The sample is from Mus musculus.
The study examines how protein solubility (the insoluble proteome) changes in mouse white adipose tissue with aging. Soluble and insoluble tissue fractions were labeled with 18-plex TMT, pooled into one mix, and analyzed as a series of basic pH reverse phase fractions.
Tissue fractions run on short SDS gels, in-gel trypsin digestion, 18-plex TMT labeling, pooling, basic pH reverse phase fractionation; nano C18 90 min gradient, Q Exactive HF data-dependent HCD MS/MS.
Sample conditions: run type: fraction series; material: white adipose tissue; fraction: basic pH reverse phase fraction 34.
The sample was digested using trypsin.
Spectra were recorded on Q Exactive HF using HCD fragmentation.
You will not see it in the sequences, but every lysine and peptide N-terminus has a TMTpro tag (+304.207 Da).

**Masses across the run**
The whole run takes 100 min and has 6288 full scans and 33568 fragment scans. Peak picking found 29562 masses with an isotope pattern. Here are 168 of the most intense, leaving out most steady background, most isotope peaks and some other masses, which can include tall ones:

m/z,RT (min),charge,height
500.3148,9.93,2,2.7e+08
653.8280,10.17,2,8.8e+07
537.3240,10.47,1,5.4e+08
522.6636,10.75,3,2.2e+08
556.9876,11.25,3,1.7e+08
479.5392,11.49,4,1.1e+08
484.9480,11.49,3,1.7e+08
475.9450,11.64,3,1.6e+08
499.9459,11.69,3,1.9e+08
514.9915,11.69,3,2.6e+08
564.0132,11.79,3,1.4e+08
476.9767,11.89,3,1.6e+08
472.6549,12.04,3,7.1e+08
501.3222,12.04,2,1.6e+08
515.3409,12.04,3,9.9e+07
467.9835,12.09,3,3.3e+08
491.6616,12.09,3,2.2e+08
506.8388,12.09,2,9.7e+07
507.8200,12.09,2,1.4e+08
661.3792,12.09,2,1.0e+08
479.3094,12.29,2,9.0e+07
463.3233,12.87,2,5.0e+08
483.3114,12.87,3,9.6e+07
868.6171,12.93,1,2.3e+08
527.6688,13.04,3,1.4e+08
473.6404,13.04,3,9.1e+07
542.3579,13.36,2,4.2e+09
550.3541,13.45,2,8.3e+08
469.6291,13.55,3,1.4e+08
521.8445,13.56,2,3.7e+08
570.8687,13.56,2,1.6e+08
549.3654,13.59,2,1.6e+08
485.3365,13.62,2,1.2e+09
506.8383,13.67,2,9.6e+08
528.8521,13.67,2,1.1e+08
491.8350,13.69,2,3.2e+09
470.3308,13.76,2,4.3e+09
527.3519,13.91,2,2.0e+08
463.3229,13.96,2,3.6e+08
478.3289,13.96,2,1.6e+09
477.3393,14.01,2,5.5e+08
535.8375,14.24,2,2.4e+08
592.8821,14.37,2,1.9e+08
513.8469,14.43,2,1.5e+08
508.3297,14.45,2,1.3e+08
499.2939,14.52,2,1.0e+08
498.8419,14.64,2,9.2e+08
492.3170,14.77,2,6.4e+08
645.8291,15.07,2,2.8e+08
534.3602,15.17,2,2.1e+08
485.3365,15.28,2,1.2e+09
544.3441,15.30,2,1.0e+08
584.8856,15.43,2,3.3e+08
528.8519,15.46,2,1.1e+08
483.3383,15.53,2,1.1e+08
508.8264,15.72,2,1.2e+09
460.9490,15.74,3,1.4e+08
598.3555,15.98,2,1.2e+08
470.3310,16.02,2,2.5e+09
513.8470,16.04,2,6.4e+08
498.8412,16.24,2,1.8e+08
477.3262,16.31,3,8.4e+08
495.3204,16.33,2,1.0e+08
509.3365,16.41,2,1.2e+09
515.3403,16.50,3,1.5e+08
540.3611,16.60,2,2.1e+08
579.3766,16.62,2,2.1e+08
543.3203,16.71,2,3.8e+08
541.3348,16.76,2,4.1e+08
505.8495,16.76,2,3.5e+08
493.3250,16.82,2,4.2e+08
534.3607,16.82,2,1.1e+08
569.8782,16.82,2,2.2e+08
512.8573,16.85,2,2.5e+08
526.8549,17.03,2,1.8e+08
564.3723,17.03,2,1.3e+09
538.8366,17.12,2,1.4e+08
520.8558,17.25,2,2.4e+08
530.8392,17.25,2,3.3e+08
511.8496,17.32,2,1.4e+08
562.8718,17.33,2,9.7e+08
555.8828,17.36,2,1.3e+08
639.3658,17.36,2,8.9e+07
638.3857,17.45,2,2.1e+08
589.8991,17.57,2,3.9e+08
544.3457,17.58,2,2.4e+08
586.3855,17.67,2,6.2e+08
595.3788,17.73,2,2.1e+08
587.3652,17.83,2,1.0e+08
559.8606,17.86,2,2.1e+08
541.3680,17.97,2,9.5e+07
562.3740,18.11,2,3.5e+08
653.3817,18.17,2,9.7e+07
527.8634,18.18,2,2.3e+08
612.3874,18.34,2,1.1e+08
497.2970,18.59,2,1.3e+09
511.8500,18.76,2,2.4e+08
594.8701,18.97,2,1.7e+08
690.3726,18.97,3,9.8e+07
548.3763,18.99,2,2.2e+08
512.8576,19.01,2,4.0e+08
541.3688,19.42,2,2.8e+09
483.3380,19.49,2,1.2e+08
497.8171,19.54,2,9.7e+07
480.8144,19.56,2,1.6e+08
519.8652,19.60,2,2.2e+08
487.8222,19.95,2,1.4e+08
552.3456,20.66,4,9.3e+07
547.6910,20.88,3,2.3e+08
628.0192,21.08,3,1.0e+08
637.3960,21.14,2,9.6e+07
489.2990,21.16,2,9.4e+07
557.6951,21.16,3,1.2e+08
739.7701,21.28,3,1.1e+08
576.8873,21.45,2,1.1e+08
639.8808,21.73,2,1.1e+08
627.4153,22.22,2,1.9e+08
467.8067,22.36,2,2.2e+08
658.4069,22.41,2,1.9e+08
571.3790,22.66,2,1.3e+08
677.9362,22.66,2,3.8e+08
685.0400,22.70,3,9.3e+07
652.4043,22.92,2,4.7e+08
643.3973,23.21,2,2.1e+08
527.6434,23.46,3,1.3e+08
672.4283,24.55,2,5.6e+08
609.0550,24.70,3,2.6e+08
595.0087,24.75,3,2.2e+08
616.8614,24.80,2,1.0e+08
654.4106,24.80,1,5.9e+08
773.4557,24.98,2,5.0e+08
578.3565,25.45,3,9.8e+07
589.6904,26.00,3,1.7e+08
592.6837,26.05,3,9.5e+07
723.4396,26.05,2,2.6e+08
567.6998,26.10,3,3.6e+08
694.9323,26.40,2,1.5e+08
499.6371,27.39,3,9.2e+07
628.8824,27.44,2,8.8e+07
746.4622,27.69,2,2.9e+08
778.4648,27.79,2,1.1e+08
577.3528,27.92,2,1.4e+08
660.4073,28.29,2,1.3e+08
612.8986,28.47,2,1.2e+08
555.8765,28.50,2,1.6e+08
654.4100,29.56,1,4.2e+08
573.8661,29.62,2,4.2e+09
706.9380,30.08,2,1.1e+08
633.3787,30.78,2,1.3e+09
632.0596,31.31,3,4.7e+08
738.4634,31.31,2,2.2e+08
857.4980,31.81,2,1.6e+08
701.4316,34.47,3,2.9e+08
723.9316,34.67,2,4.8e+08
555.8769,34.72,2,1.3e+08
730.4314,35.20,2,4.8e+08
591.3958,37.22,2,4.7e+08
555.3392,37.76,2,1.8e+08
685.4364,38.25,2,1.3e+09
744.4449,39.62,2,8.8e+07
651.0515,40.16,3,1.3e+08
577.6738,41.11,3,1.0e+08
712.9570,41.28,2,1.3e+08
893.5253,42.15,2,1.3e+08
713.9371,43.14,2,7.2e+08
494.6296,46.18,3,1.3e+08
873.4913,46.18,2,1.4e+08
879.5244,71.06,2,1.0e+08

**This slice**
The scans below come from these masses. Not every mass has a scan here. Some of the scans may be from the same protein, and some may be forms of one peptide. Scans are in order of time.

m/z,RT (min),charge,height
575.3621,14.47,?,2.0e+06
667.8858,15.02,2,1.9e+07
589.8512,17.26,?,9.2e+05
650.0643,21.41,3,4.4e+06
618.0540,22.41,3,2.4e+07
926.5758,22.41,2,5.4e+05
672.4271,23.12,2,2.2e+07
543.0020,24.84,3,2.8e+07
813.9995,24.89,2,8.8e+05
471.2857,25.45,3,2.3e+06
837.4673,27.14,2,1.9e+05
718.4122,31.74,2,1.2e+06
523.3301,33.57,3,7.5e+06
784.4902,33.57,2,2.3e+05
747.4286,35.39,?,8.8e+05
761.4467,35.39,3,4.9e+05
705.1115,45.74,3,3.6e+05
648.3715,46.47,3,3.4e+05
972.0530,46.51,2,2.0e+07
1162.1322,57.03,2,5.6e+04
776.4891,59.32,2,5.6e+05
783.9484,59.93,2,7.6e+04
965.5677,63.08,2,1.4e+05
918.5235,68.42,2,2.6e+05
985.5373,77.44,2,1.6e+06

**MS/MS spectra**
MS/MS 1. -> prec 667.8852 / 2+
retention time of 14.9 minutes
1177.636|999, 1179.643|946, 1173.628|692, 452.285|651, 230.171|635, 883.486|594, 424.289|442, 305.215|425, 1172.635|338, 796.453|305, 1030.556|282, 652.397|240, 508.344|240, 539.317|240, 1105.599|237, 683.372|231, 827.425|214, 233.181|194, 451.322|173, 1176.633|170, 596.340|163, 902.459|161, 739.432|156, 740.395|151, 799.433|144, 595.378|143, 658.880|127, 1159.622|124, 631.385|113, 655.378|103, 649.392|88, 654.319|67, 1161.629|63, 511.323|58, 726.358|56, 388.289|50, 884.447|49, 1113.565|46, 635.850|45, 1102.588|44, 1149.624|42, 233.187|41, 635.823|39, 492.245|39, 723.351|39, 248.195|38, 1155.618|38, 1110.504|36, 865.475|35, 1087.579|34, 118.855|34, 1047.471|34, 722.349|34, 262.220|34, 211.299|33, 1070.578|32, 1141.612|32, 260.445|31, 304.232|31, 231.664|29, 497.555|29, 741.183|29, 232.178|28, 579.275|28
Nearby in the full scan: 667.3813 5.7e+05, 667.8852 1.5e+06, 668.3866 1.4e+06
Annotated peaks:
451.322,y1
508.344,y2
595.378,y3
652.397,y4
739.432,y5
796.453,y6
883.486,y7
452.285,b1
539.317,b2
596.340,b3
683.372,b4
740.395,b5
827.425,b6
884.447,b7
865.475,y7-H2O
424.289,a1
511.323,a2
655.378,a4
799.433,a6
658.880,p-H2O²⁺
305.215,cleaved tag
Proposed sequence: FSGSGSGK [very strong]
Source protein: ScFv 6H8 protein (scFv 6H8, Q7TQM2)

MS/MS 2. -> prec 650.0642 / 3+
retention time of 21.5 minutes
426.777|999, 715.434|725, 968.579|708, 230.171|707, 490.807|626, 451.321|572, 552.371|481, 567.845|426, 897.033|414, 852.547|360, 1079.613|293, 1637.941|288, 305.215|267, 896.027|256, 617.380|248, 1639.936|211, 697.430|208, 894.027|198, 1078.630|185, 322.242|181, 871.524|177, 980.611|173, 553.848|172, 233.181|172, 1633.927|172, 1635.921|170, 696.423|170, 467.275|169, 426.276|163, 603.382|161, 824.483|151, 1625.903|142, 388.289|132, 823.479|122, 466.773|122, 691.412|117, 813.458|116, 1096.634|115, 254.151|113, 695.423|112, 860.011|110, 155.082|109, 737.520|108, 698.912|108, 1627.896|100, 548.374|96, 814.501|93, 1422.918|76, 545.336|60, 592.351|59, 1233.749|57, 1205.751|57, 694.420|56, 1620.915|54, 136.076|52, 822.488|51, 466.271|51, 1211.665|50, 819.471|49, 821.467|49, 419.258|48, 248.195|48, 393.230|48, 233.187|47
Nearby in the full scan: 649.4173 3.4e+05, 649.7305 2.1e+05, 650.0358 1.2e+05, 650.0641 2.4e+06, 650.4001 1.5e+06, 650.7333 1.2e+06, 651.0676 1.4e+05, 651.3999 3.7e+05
Annotated peaks:
451.321,y1
552.371,y2
715.434,y3
814.501,y4
871.524,y5
968.579,y6
1096.634,y7
1211.665,y8
737.520,b1
852.547,b2
426.777,b2²⁺
980.611,b3
490.807,b3²⁺
567.845,b5²⁺
1233.749,b6
617.380,b6²⁺
698.912,b7²⁺
697.430,y3-H2O
1078.630,y7-H2O
1079.613,y7-NH3
1205.751,a6
155.082,internal-PG
254.151,internal-PGV
136.076,immonium Y
305.215,cleaved tag
Proposed sequence: KDQPGVYTK [very strong]
Source protein: Plasma kallikrein (Klkb1, P26262)

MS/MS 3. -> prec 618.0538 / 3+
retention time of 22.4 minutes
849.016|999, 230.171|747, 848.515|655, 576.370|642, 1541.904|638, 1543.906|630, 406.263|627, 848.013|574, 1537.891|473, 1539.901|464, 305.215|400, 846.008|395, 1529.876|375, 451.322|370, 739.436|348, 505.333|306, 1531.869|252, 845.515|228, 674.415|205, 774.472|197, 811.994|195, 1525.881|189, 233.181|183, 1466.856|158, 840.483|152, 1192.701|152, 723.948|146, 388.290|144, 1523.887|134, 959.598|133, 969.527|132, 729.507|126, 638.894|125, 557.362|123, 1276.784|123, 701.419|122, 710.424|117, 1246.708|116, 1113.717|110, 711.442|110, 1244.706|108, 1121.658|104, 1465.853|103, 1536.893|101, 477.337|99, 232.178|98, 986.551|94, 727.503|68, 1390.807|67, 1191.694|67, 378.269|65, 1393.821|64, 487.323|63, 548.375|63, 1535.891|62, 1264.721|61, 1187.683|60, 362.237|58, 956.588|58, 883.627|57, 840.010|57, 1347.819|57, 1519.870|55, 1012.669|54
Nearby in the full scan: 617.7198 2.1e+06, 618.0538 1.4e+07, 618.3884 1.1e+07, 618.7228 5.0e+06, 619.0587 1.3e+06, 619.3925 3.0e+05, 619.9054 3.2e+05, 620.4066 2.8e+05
Annotated peaks:
451.322,y1
883.627,y2
1012.669,y3
1113.717,y4
557.362,y4²⁺
1276.784,y5
638.894,y5²⁺
1347.819,y6
674.415,y6²⁺
723.948,y7²⁺
406.263,b1
505.333,b2
576.370,b3
739.436,b4
840.483,b5
969.527,b6
701.419,b7²⁺
487.323,b2-H2O
378.269,a1
477.337,a2
548.375,a3
711.442,a4
305.215,cleaved tag
Proposed sequence: TVAYTEKK [very strong]
Source protein: Protein disulfide-isomerase A3 (Pdia3, P27773)

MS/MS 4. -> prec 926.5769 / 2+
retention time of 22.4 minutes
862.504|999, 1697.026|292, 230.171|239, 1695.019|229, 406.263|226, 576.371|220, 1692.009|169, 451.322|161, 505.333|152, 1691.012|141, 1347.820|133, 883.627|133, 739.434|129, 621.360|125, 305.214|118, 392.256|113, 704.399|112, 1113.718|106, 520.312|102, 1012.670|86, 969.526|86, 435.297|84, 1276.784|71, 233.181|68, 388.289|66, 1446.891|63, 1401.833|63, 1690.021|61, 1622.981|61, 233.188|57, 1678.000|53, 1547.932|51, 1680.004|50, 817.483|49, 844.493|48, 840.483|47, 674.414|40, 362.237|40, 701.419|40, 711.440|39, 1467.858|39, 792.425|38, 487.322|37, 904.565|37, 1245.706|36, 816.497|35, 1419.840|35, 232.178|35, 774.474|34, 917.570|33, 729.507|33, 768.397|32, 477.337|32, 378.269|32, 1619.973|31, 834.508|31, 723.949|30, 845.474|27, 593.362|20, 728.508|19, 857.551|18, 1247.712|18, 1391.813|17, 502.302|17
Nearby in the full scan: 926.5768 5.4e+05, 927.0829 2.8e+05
The same neutral mass as scan 3, in a different charge state and at about the same time. Recurring here: that scan's y1, y2, y3, y4, y5, y6, y6²⁺ and y7²⁺.
Annotated peaks:
451.322,y1
883.627,y2
1012.670,y3
1113.718,y4
1276.784,y5
1347.820,y6
674.414,y6²⁺
1446.891,y7
723.949,y7²⁺
406.263,b1
505.333,b2
576.371,b3
739.434,b4
840.483,b5
969.526,b6
1401.833,b7
701.419,b7²⁺
487.322,b2-H2O
378.269,a1
477.337,a2
711.440,a4
917.570,p-H2O²⁺
305.214,cleaved tag
Proposed sequence: TVAYTEKK [very strong]
Source protein: Protein disulfide-isomerase A3 (Pdia3, P27773)

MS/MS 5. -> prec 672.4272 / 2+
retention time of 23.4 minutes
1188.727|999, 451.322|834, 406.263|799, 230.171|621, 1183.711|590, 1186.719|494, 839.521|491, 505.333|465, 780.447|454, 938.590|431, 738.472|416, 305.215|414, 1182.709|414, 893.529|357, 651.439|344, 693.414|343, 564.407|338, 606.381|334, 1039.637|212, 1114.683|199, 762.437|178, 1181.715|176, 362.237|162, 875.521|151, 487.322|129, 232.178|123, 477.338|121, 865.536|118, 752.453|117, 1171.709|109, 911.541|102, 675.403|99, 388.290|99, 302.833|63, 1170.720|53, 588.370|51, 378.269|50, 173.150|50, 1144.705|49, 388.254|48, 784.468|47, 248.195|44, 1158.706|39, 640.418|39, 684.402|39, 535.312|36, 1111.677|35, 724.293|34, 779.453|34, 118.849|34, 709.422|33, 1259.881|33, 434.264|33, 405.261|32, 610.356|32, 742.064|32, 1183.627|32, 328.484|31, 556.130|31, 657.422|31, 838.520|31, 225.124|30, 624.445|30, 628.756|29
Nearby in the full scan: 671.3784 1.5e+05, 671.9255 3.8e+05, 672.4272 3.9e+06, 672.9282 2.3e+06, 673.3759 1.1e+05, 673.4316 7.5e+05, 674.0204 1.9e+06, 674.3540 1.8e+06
Annotated peaks:
451.322,y1
564.407,y2
651.439,y3
738.472,y4
839.521,y5
938.590,y6
406.263,b1
505.333,b2
606.381,b3
693.414,b4
780.447,b5
893.529,b6
487.322,b2-H2O
588.370,b3-H2O
675.403,b4-H2O
762.437,b5-H2O
875.521,b6-H2O
378.269,a1
477.338,a2
752.453,a5
865.536,a6
305.215,cleaved tag
Proposed sequence: TVTSSLK [very strong]
Source protein: EH domain-containing protein 2 (Ehd2, Q8BH64)

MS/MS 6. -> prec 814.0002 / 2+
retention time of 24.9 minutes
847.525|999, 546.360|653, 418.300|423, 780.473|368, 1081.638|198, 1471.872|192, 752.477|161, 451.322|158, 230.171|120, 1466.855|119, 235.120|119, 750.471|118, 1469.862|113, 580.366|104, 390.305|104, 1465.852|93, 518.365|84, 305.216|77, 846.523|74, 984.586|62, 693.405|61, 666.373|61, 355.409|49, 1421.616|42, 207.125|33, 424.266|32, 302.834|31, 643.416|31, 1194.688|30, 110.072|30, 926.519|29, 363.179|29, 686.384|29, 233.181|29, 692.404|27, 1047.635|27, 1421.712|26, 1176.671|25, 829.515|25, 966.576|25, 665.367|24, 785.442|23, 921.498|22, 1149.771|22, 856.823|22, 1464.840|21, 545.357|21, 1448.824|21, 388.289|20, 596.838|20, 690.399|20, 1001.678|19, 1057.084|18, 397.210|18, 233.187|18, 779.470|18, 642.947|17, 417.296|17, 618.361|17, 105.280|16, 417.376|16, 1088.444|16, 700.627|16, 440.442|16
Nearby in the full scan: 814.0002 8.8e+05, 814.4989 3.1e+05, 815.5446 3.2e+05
Annotated peaks:
451.322,y1
580.366,y2
750.471,y4
847.525,y5
424.266,y5²⁺
984.586,y6
1081.638,y7
418.300,b1
546.360,b2
643.416,b3
780.473,b4
1047.635,b7
1176.671,b8
829.515,y5-H2O
966.576,y6-H2O
596.838,y8-NH3²⁺
390.305,a1
518.365,a2
752.477,a4
207.125,internal-PH-CO
235.120,internal-PH
363.179,internal-QPH
397.210,internal-PGLE
110.072,immonium H
305.216,cleaved tag
Proposed sequence: LQPHPGLEK [very strong]
Source protein: Malectin (Mlec, Q6ZQI3)

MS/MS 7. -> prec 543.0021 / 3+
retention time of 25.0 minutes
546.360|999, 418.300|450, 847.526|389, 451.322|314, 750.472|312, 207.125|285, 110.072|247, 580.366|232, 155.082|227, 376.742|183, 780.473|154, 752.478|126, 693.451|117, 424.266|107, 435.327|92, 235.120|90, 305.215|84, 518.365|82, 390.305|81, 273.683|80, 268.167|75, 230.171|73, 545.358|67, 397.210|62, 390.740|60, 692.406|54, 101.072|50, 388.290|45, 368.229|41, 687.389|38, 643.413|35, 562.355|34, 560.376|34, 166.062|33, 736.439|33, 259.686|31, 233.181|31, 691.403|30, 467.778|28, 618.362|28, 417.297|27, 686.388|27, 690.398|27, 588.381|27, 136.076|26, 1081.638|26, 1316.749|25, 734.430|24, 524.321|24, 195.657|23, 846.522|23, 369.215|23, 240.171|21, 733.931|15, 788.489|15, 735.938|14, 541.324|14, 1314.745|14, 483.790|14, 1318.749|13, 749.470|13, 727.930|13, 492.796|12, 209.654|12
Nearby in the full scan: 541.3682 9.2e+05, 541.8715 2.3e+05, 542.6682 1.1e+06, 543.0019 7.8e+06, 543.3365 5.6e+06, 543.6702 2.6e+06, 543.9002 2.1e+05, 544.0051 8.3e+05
The same neutral mass as scan 6, at another charge and at about the same time. Shared peaks include scan 6's b3, b4, y1, y2, y4, y5, y5²⁺ and y7.
Annotated peaks:
451.322,y1
580.366,y2
693.451,y3
750.472,y4
847.526,y5
424.266,y5²⁺
492.796,y6²⁺
1081.638,y7
541.324,y7²⁺
418.300,b1
546.360,b2
643.413,b3
780.473,b4
390.740,b4²⁺
467.778,b6²⁺
524.321,b7²⁺
562.355,y2-H2O
483.790,y6-H2O²⁺
390.305,a1
518.365,a2
752.478,a4
155.082,internal-PG
207.125,internal-PH-CO
235.120,internal-PH
268.167,internal-PGL
397.210,internal-PGLE
101.072,immonium Q
110.072,immonium H
305.215,cleaved tag
Proposed sequence: LQPHPGLEK [very strong]
Source protein: Malectin (Mlec, Q6ZQI3)

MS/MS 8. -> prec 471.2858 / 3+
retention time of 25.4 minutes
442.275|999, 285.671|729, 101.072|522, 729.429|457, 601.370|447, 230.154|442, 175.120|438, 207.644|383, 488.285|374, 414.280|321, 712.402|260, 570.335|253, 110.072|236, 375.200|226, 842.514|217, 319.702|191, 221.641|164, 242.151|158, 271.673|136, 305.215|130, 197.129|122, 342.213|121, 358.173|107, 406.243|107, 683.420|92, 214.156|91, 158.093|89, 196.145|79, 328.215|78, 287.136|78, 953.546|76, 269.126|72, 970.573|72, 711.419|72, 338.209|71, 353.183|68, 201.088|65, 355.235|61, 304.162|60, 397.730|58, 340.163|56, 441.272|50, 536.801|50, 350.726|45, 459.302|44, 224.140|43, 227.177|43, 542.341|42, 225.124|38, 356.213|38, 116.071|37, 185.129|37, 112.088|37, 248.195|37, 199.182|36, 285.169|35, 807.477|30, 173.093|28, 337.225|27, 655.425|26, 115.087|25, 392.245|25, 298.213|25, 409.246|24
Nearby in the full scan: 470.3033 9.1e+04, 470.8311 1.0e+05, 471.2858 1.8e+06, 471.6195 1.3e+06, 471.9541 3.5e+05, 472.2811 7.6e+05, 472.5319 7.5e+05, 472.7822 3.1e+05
Annotated peaks:
175.120,y1
304.162,y2
375.200,y3
488.285,y4
601.370,y5
729.429,y6
842.514,y7
970.573,y8
442.275,b1
221.641,b1²⁺
570.335,b2
285.671,b2²⁺
683.420,b3
342.213,b3²⁺
406.243,b4²⁺
158.093,y1-NH3
287.136,y2-NH3
358.173,y3-NH3
711.419,y6-H2O
712.402,y6-NH3
356.213,y6-H2O²⁺
953.546,y8-NH3
397.730,b4-NH3²⁺
414.280,a1
542.341,a2
655.425,a3
173.093,internal-AE-CO
185.129,internal-LA
199.182,internal-LL-CO
201.088,internal-AE
214.156,internal-QL-CO
227.177,internal-LL
242.151,internal-QL
298.213,internal-LLA
355.235,internal-LQL
101.072,immonium Q
110.072,immonium H
112.088,immonium R-NH3
305.215,cleaved tag
Proposed sequence: HQLQLLAER [very strong]
Source protein: Glutamine--tRNA ligase (Qars1, Q8BML9)

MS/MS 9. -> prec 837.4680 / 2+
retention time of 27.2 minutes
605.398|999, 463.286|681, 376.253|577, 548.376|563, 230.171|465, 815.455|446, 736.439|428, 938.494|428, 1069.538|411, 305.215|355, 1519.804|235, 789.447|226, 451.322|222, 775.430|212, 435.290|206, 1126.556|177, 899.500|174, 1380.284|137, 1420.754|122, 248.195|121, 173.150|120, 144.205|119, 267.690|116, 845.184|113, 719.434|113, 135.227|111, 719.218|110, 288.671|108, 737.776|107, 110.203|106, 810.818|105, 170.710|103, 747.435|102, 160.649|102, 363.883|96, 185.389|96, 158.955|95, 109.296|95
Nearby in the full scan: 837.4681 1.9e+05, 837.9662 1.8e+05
Annotated peaks:
451.322,y1
548.376,y2
605.398,y3
736.439,y4
899.500,y5
376.253,b1
463.286,b2
775.430,b5
938.494,b6
1069.538,b7
1126.556,b8
435.290,a2
747.435,a5
305.215,cleaved tag
Proposed sequence: ASPSQYMGPK [very strong]
Source protein: N-acyl-phosphatidylethanolamine-hydrolyzing phospholipase D (Napepld, Q8BH82)

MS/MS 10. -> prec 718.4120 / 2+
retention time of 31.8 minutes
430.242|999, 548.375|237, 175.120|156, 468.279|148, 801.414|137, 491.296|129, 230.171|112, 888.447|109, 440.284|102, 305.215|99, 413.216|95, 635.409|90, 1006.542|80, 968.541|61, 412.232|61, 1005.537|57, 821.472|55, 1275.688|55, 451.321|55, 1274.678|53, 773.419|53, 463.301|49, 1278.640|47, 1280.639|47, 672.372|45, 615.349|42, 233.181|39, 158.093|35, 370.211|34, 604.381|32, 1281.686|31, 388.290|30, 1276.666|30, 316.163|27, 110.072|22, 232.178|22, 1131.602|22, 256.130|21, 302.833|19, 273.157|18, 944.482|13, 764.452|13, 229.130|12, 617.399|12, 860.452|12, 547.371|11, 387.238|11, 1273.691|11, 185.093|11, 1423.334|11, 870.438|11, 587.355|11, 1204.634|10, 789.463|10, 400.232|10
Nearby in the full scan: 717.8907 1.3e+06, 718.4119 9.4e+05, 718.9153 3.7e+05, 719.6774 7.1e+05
Annotated peaks:
451.321,y1
548.375,y2
635.409,y3
764.452,y4
821.472,y5
968.541,y6
468.279,b1
615.349,b2
672.372,b3
801.414,b4
888.447,b5
617.399,y3-H2O
870.438,b5-H2O
440.284,a1
587.355,a2
773.419,a4
860.452,a5
305.215,cleaved tag
Proposed sequence: YFGESPK [very strong]
Source protein: Formin-like protein 3 (Fmnl3, Q6ZPF4)
Further peaks fit a co-eluting peptide: WINATDPSAR (2+), giving y1 175.120, y4 430.242, b2 604.381, b4 789.463, y9 944.482, b6 1005.537

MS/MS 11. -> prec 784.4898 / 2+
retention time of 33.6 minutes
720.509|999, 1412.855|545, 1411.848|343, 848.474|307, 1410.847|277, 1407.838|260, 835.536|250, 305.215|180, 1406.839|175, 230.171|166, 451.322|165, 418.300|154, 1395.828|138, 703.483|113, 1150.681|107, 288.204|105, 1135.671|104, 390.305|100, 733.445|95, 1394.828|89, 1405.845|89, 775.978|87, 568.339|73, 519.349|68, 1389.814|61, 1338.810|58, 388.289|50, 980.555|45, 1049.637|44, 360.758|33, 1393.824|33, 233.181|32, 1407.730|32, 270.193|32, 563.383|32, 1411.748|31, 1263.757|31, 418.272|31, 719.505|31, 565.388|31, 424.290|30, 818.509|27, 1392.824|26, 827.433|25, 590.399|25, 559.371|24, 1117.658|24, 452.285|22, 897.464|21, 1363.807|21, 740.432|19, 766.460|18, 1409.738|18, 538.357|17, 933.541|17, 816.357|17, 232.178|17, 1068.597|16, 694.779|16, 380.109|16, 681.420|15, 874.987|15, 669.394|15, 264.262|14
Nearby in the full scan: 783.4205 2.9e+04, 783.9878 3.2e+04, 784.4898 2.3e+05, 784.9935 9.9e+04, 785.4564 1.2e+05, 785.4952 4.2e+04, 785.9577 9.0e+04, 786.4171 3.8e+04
Annotated peaks:
451.322,y1
720.509,y3
835.536,y4
418.272,y4²⁺
1049.637,y6
1150.681,y7
418.300,b1
519.349,b2
733.445,b4
848.474,b5
1117.658,b7
590.399,y2-NH3
703.483,y3-NH3
818.509,y4-NH3
933.541,y5-NH3
390.305,a1
775.978,p-NH3²⁺
270.193,internal-IR
305.215,cleaved tag
Proposed sequence: LTVDDIRK [strong]
Source protein: Glucose-6-phosphate 1-dehydrogenase X (G6pdx, Q00612)

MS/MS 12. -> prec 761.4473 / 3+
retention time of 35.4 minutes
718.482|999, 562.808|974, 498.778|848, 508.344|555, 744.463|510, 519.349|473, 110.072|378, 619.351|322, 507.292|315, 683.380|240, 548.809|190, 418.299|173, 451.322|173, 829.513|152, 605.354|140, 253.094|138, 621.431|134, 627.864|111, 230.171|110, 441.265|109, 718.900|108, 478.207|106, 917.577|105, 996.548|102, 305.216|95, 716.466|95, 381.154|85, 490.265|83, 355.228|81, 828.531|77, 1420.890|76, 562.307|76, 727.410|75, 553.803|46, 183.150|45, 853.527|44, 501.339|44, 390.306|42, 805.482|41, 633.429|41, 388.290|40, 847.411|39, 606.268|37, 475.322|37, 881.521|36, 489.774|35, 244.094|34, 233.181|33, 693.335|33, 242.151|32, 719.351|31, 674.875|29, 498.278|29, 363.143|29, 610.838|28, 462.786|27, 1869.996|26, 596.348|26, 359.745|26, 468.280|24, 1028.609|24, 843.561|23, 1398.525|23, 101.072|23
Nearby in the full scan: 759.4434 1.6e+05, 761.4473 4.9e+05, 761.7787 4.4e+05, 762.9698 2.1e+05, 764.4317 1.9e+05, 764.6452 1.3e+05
Annotated peaks:
451.322,y1
508.344,y2
621.431,y3
718.482,y4
359.745,y4²⁺
917.577,y6
418.299,b1
519.349,b2
744.463,b4
881.521,b5
441.265,b5²⁺
996.548,b6
498.778,b6²⁺
562.808,b7²⁺
619.351,b8²⁺
683.380,b9²⁺
718.900,b10²⁺
829.513,y5-NH3
1028.609,y7-NH3
501.339,b2-H2O
489.774,b6-H2O²⁺
490.265,b6-NH3²⁺
553.803,b7-H2O²⁺
610.838,b8-NH3²⁺
390.306,a1
716.466,a4
853.527,a5
242.151,internal-QI
244.094,internal-DQ
253.094,internal-HD
381.154,internal-QHD
478.207,internal-PQHD
606.268,internal-PQHDQ
719.351,internal-PQHDQI
101.072,immonium Q
110.072,immonium H
305.216,cleaved tag
Proposed sequence: LTPQHDQIQAQPLGK [very strong]
Source protein: mRNA-decapping enzyme 1A (Dcp1a, Q91YD3)

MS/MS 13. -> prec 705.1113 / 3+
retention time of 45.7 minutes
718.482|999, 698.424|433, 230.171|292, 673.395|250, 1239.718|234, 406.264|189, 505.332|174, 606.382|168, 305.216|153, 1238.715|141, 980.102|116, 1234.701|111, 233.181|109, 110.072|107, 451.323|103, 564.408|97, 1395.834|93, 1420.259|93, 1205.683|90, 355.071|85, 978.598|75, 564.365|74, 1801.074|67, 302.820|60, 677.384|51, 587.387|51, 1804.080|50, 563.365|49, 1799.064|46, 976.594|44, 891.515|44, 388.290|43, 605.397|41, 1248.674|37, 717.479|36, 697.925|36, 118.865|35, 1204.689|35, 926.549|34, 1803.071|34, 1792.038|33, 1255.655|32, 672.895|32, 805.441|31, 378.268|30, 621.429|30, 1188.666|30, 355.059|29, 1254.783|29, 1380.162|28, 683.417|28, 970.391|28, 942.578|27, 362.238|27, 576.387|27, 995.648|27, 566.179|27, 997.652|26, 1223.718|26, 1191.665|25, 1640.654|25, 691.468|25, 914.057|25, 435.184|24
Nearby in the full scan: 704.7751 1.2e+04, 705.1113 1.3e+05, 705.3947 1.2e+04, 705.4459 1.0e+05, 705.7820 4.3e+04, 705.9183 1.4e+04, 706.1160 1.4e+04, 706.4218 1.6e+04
Annotated peaks:
564.408,y2
621.429,y3
718.482,y4
406.264,b1
505.332,b2
606.382,b3
576.387,b5²⁺
1395.834,b7
698.424,b7²⁺
378.268,a1
587.387,internal-PGK
677.384,internal-KED
305.216,cleaved tag
Proposed sequence: TVTLKEDPGKI [very strong]
Source protein: Glutamine--tRNA ligase (Qars1, Q8BML9)

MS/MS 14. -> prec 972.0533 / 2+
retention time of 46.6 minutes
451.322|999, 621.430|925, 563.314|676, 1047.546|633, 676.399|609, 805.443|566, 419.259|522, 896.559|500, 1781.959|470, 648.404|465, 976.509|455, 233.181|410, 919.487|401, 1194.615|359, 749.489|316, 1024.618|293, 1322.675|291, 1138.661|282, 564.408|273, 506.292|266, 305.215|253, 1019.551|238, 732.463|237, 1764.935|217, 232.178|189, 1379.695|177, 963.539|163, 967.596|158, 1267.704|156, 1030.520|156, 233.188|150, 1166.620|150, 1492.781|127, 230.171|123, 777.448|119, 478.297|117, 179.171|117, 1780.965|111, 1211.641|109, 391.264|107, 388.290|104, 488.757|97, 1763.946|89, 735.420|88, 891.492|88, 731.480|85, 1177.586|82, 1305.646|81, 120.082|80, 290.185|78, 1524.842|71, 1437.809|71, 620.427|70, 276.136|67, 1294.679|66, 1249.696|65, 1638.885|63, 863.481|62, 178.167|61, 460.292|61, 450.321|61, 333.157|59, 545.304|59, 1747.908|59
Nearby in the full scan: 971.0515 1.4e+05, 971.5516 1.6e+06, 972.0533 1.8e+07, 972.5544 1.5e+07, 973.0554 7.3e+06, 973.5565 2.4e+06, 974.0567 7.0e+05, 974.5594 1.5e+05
Annotated peaks:
451.322,y1
564.408,y2
621.430,y3
749.489,y4
896.559,y5
967.596,y6
1024.618,y7
1138.661,y8
1267.704,y9
1437.809,y11
1524.842,y12
419.259,b1
506.292,b2
563.314,b3
676.399,b4
805.443,b5
919.487,b6
976.509,b7
1047.546,b8
1194.615,b9
1322.675,b10
1379.695,b11
1492.781,b12
731.480,y4-H2O
732.463,y4-NH3
1249.696,y9-H2O
545.304,b3-H2O
1030.520,b8-NH3
1177.586,b9-NH3
1305.646,b10-NH3
391.264,a1
478.297,a2
648.404,a4
777.448,a5
891.492,a6
1019.551,a8
1166.620,a9
1294.679,a10
963.539,p-NH3²⁺
276.136,internal-FQ
333.157,internal-FQG
120.082,immonium F
305.215,cleaved tag
Proposed sequence: NSGIENGAFQGLK [very strong]
Source protein: Decorin (Dcn, P28654)

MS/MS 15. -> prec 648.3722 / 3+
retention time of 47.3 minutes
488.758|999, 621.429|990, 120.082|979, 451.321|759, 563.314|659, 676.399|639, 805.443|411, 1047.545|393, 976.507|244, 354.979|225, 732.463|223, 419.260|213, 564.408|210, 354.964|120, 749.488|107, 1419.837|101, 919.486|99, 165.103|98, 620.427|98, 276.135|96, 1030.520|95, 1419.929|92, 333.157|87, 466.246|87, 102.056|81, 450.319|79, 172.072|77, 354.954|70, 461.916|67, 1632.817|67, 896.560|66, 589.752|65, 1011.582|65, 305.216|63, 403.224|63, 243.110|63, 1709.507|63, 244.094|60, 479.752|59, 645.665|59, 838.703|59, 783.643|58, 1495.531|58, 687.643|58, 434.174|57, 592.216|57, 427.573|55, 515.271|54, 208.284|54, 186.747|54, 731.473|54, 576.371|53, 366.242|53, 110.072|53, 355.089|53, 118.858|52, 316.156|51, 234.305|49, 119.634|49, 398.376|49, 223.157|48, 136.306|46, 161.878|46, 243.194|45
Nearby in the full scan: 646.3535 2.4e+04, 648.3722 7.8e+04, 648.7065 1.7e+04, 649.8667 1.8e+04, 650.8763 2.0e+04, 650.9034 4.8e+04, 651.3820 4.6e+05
Same neutral mass as scan 14, at another charge. The peaks in common include that scan's b6, b7, b8, y1, y2, y3, y4 and y5.
Annotated peaks:
451.321,y1
564.408,y2
621.429,y3
749.488,y4
896.560,y5
419.260,b1
563.314,b3
676.399,b4
805.443,b5
919.486,b6
976.507,b7
1047.545,b8
731.473,y4-H2O
732.463,y4-NH3
1030.520,b8-NH3
172.072,internal-NG
243.110,internal-NGA
244.094,internal-EN
276.135,internal-FQ
333.157,internal-FQG
102.056,immonium E
120.082,immonium F
305.216,cleaved tag
Proposed sequence: NSGIENGAFQGLK [very strong]
Source protein: Decorin (Dcn, P28654)

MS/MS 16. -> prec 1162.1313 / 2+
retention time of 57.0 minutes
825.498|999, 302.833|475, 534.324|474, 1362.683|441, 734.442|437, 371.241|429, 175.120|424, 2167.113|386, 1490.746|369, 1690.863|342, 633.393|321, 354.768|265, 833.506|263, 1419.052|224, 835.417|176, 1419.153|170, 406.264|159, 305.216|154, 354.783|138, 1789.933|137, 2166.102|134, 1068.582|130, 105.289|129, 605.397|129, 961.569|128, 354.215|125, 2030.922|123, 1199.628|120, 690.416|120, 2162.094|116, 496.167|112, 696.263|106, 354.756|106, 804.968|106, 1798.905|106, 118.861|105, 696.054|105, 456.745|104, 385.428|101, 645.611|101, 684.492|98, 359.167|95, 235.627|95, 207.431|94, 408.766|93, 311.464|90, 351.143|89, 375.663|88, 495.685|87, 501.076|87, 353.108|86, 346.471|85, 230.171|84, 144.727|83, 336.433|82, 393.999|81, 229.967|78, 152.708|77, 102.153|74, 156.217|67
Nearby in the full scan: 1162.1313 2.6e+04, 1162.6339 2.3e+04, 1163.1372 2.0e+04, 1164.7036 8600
Annotated peaks:
175.120,y1
371.241,y3
825.498,y8
1068.582,y10
1199.628,y11
1362.683,y12
1490.746,y13
1690.863,y15
1789.933,y16
406.264,b1
534.324,b2
633.393,b3
734.442,b4
833.506,b5
961.569,b6
354.215,y3-NH3
605.397,a3
305.216,cleaved tag
Proposed sequence: TQVTVQYMQDNGAVIPVR [very strong]
Source protein: S-adenosylmethionine synthase isoform type-1 (Mat1a, Q91X83)

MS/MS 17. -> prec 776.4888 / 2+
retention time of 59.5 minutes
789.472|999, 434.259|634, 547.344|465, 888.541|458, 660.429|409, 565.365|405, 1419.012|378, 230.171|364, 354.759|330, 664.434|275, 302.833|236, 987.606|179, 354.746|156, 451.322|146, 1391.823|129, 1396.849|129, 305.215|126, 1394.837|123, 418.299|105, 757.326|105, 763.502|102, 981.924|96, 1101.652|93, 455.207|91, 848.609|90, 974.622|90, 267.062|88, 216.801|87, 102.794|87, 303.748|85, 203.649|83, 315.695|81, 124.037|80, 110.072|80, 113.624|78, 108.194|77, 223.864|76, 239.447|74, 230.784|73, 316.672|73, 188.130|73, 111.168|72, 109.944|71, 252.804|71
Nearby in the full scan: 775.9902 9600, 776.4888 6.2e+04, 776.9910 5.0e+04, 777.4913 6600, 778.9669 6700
Annotated peaks:
451.322,y1
565.365,y2
664.434,y3
763.502,y4
434.259,b1
547.344,b2
660.429,b3
789.472,b4
888.541,b5
987.606,b6
1101.652,b7
305.215,cleaved tag
Proposed sequence: ELLEVVNK [very strong]
Source protein: S-adenosylmethionine synthase isoform type-1 (Mat1a, Q91X83)

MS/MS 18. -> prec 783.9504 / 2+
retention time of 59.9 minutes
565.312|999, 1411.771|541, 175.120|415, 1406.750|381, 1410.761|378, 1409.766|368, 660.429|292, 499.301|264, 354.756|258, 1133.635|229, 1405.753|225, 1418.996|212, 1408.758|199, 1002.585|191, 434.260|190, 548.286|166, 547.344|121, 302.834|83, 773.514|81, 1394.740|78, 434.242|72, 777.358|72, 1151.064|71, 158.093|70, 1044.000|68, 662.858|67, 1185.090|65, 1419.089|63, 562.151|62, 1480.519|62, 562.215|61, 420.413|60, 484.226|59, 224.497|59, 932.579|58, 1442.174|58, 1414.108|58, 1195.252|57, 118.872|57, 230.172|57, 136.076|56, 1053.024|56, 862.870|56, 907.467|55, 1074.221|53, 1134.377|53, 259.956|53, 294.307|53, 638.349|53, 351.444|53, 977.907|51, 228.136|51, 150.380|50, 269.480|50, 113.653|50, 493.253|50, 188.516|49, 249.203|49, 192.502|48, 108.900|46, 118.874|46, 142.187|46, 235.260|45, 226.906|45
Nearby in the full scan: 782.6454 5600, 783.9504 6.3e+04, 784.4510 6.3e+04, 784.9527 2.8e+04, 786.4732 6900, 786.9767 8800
Annotated peaks:
175.120,y1
565.312,y4
907.467,y7
1133.635,y9
434.260,b1
547.344,b2
660.429,b3
773.514,b4
1002.585,b6
158.093,y1-NH3
434.242,y3-NH3
548.286,y4-NH3
777.358,y6-NH3
136.076,immonium Y
Proposed sequence: ELLLNDNYLR [very strong]
Source protein: CCR4-NOT transcription complex subunit 6-like (Cnot6l, Q8VEG6)

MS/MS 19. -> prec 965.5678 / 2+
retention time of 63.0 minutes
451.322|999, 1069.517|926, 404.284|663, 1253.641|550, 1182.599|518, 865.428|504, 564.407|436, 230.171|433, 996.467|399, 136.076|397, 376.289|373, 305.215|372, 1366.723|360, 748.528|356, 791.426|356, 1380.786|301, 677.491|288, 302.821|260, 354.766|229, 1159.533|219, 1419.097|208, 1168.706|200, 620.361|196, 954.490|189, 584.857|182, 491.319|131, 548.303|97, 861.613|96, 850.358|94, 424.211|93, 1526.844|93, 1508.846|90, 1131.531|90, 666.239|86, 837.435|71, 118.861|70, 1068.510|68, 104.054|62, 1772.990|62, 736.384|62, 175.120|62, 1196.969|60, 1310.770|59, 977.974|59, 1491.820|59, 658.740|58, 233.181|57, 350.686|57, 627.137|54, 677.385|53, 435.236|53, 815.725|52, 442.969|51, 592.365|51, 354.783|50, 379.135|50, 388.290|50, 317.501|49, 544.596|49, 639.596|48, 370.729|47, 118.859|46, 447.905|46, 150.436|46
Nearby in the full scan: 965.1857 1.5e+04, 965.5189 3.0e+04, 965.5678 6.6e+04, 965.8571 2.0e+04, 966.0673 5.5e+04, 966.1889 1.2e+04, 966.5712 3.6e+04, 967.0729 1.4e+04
Annotated peaks:
451.322,y1
564.407,y2
677.491,y3
748.528,y4
861.613,y5
1310.770,y9
1526.844,y11
404.284,b1
491.319,b2
620.361,b3
677.385,b4
791.426,b5
954.490,b6
1069.517,b7
1182.599,b8
1253.641,b9
1366.723,b10
1508.846,y11-H2O
376.289,a1
592.365,a3
136.076,immonium Y
305.215,cleaved tag
Proposed sequence: VSEGNYDIALIK [very strong]
Source protein: Plasma kallikrein (Klkb1, P26262)

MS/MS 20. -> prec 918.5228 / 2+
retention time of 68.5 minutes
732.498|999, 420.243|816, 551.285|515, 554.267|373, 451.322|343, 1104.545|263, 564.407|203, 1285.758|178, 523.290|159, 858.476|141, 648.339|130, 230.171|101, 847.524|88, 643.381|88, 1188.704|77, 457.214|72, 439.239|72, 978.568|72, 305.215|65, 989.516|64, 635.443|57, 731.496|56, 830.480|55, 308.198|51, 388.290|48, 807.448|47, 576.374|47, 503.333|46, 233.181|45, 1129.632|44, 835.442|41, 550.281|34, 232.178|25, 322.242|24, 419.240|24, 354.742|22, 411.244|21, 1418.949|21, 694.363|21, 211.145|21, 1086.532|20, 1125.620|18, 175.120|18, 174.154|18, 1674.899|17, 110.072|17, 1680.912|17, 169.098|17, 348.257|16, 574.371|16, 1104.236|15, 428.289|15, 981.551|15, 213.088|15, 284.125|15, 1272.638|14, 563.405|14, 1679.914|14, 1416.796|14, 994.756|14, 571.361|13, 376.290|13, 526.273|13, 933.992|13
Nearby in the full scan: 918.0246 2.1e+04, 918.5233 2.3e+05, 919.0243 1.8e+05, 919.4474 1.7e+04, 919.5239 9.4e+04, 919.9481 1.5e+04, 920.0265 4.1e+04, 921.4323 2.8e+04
Annotated peaks:
451.322,y1
564.407,y2
635.443,y3
732.498,y4
847.524,y5
978.568,y6
1188.704,y8
1285.758,y9
643.381,y9²⁺
1416.796,y10
420.243,b1
551.285,b2
648.339,b3
858.476,b5
989.516,b6
1104.545,b7
1272.638,b9
1086.532,b7-H2O
523.290,a2
830.480,a5
169.098,internal-PA
211.145,internal-PL
213.088,internal-DP
284.125,internal-DPA
308.198,internal-PPL
439.239,internal-MPPL
457.214,internal-PLMD
554.267,internal-PPLMD
305.215,cleaved tag
Proposed sequence: DMPPLMDPALK [very strong]
Source protein: Glutathione S-transferase theta-3 (Gstt3, Q99L20)

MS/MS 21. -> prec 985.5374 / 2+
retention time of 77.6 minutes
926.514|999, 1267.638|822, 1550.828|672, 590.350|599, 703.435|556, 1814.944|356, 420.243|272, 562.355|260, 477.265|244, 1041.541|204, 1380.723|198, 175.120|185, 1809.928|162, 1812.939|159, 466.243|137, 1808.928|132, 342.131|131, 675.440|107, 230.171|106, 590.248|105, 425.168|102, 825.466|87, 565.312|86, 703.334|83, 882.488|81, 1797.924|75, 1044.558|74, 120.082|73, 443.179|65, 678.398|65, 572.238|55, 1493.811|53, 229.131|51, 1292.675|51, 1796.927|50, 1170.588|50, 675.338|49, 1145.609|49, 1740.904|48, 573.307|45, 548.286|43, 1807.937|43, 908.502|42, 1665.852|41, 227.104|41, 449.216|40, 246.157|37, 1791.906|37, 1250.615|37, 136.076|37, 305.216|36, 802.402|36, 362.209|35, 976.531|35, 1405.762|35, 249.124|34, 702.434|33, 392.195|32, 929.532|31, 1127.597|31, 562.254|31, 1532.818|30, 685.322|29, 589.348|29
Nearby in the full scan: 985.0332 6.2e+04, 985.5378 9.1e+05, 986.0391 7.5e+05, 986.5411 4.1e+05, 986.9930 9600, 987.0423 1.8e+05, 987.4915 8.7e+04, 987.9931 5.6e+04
Annotated peaks:
175.120,y1
246.157,y2
466.243,y4
565.312,y5
678.398,y6
825.466,y7
926.514,y8
1041.541,y9
1170.588,y10
1267.638,y11
1380.723,y12
1493.811,y13
1550.828,y14
420.243,b1
477.265,b2
590.350,b3
703.435,b4
929.532,b6
1044.558,b7
1145.609,b8
1292.675,b9
1405.762,b10
229.131,y2-NH3
392.195,y3-NH3
449.216,y4-NH3
548.286,y5-NH3
908.502,y8-H2O
1250.615,y11-NH3
1532.818,y14-H2O
1127.597,b8-H2O
562.355,a3
675.440,a4
976.531,p-H2O²⁺
227.104,internal-PE
249.124,internal-TF
342.131,internal-PED
362.209,internal-TFI
443.179,internal-PEDT
590.248,internal-PEDTF
703.334,internal-PEDTFI
120.082,immonium F
136.076,immonium Y
305.216,cleaved tag
Proposed sequence: DGLLPEDTFIVGYAR [very strong]
Source protein: Glucose-6-phosphate 1-dehydrogenase X (G6pdx, Q00612)

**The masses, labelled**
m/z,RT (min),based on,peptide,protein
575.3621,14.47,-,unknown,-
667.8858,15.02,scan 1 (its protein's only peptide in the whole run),FSGSGSGK,scFv 6H8 (rests on one peptide)
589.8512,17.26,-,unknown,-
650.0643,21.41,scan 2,KDQPGVYTK,Klkb1
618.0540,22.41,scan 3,TVAYTEKK,Pdia3
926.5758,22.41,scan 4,TVAYTEKK,Pdia3
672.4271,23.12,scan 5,TVTSSLK,Ehd2
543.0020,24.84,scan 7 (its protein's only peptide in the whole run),LQPHPGLEK,Mlec (rests on one peptide)
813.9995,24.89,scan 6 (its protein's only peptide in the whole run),LQPHPGLEK,Mlec (rests on one peptide)
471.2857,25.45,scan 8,HQLQLLAER,Qars1
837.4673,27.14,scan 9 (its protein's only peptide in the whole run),ASPSQYMGPK,Napepld (rests on one peptide)
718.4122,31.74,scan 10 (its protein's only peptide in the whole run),YFGESPK,Fmnl3 (rests on one peptide)
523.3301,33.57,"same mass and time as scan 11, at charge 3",LTVDDIRK,G6pdx
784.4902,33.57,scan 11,LTVDDIRK,G6pdx
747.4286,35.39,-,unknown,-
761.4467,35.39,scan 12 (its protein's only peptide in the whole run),LTPQHDQIQAQPLGK,Dcp1a (rests on one peptide)
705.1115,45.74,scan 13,TVTLKEDPGKI,Qars1
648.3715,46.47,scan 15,NSGIENGAFQGLK,Dcn
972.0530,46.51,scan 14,NSGIENGAFQGLK,Dcn
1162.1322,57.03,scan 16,TQVTVQYMQDNGAVIPVR,Mat1a
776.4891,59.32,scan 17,ELLEVVNK,Mat1a
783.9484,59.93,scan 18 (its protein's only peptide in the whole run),ELLLNDNYLR,Cnot6l (rests on one peptide)
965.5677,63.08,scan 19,VSEGNYDIALIK,Klkb1
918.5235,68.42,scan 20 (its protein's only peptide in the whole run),DMPPLMDPALK,Gstt3 (rests on one peptide)
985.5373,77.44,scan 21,DGLLPEDTFIVGYAR,G6pdx

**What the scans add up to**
- Scans 2 and 19: 2 peptides of Plasma kallikrein (Klkb1, P26262). These scans cover residues 477-488 and 605-613 of its 638 residues.
- Scans 8 and 13: 2 peptides of Glutamine--tRNA ligase (Qars1, Q8BML9). These scans cover residues 133-141 and 765-775 of its 775 residues.
- Scans 11 and 21: 2 peptides of Glucose-6-phosphate 1-dehydrogenase X (G6pdx, Q00612). These scans cover residues 58-72 and 75-82 of its 515 residues.
- Scans 16 and 17: 2 peptides of S-adenosylmethionine synthase isoform type-1 (Mat1a, Q91X83). These scans cover residues 183-200 and 345-352 of its 396 residues.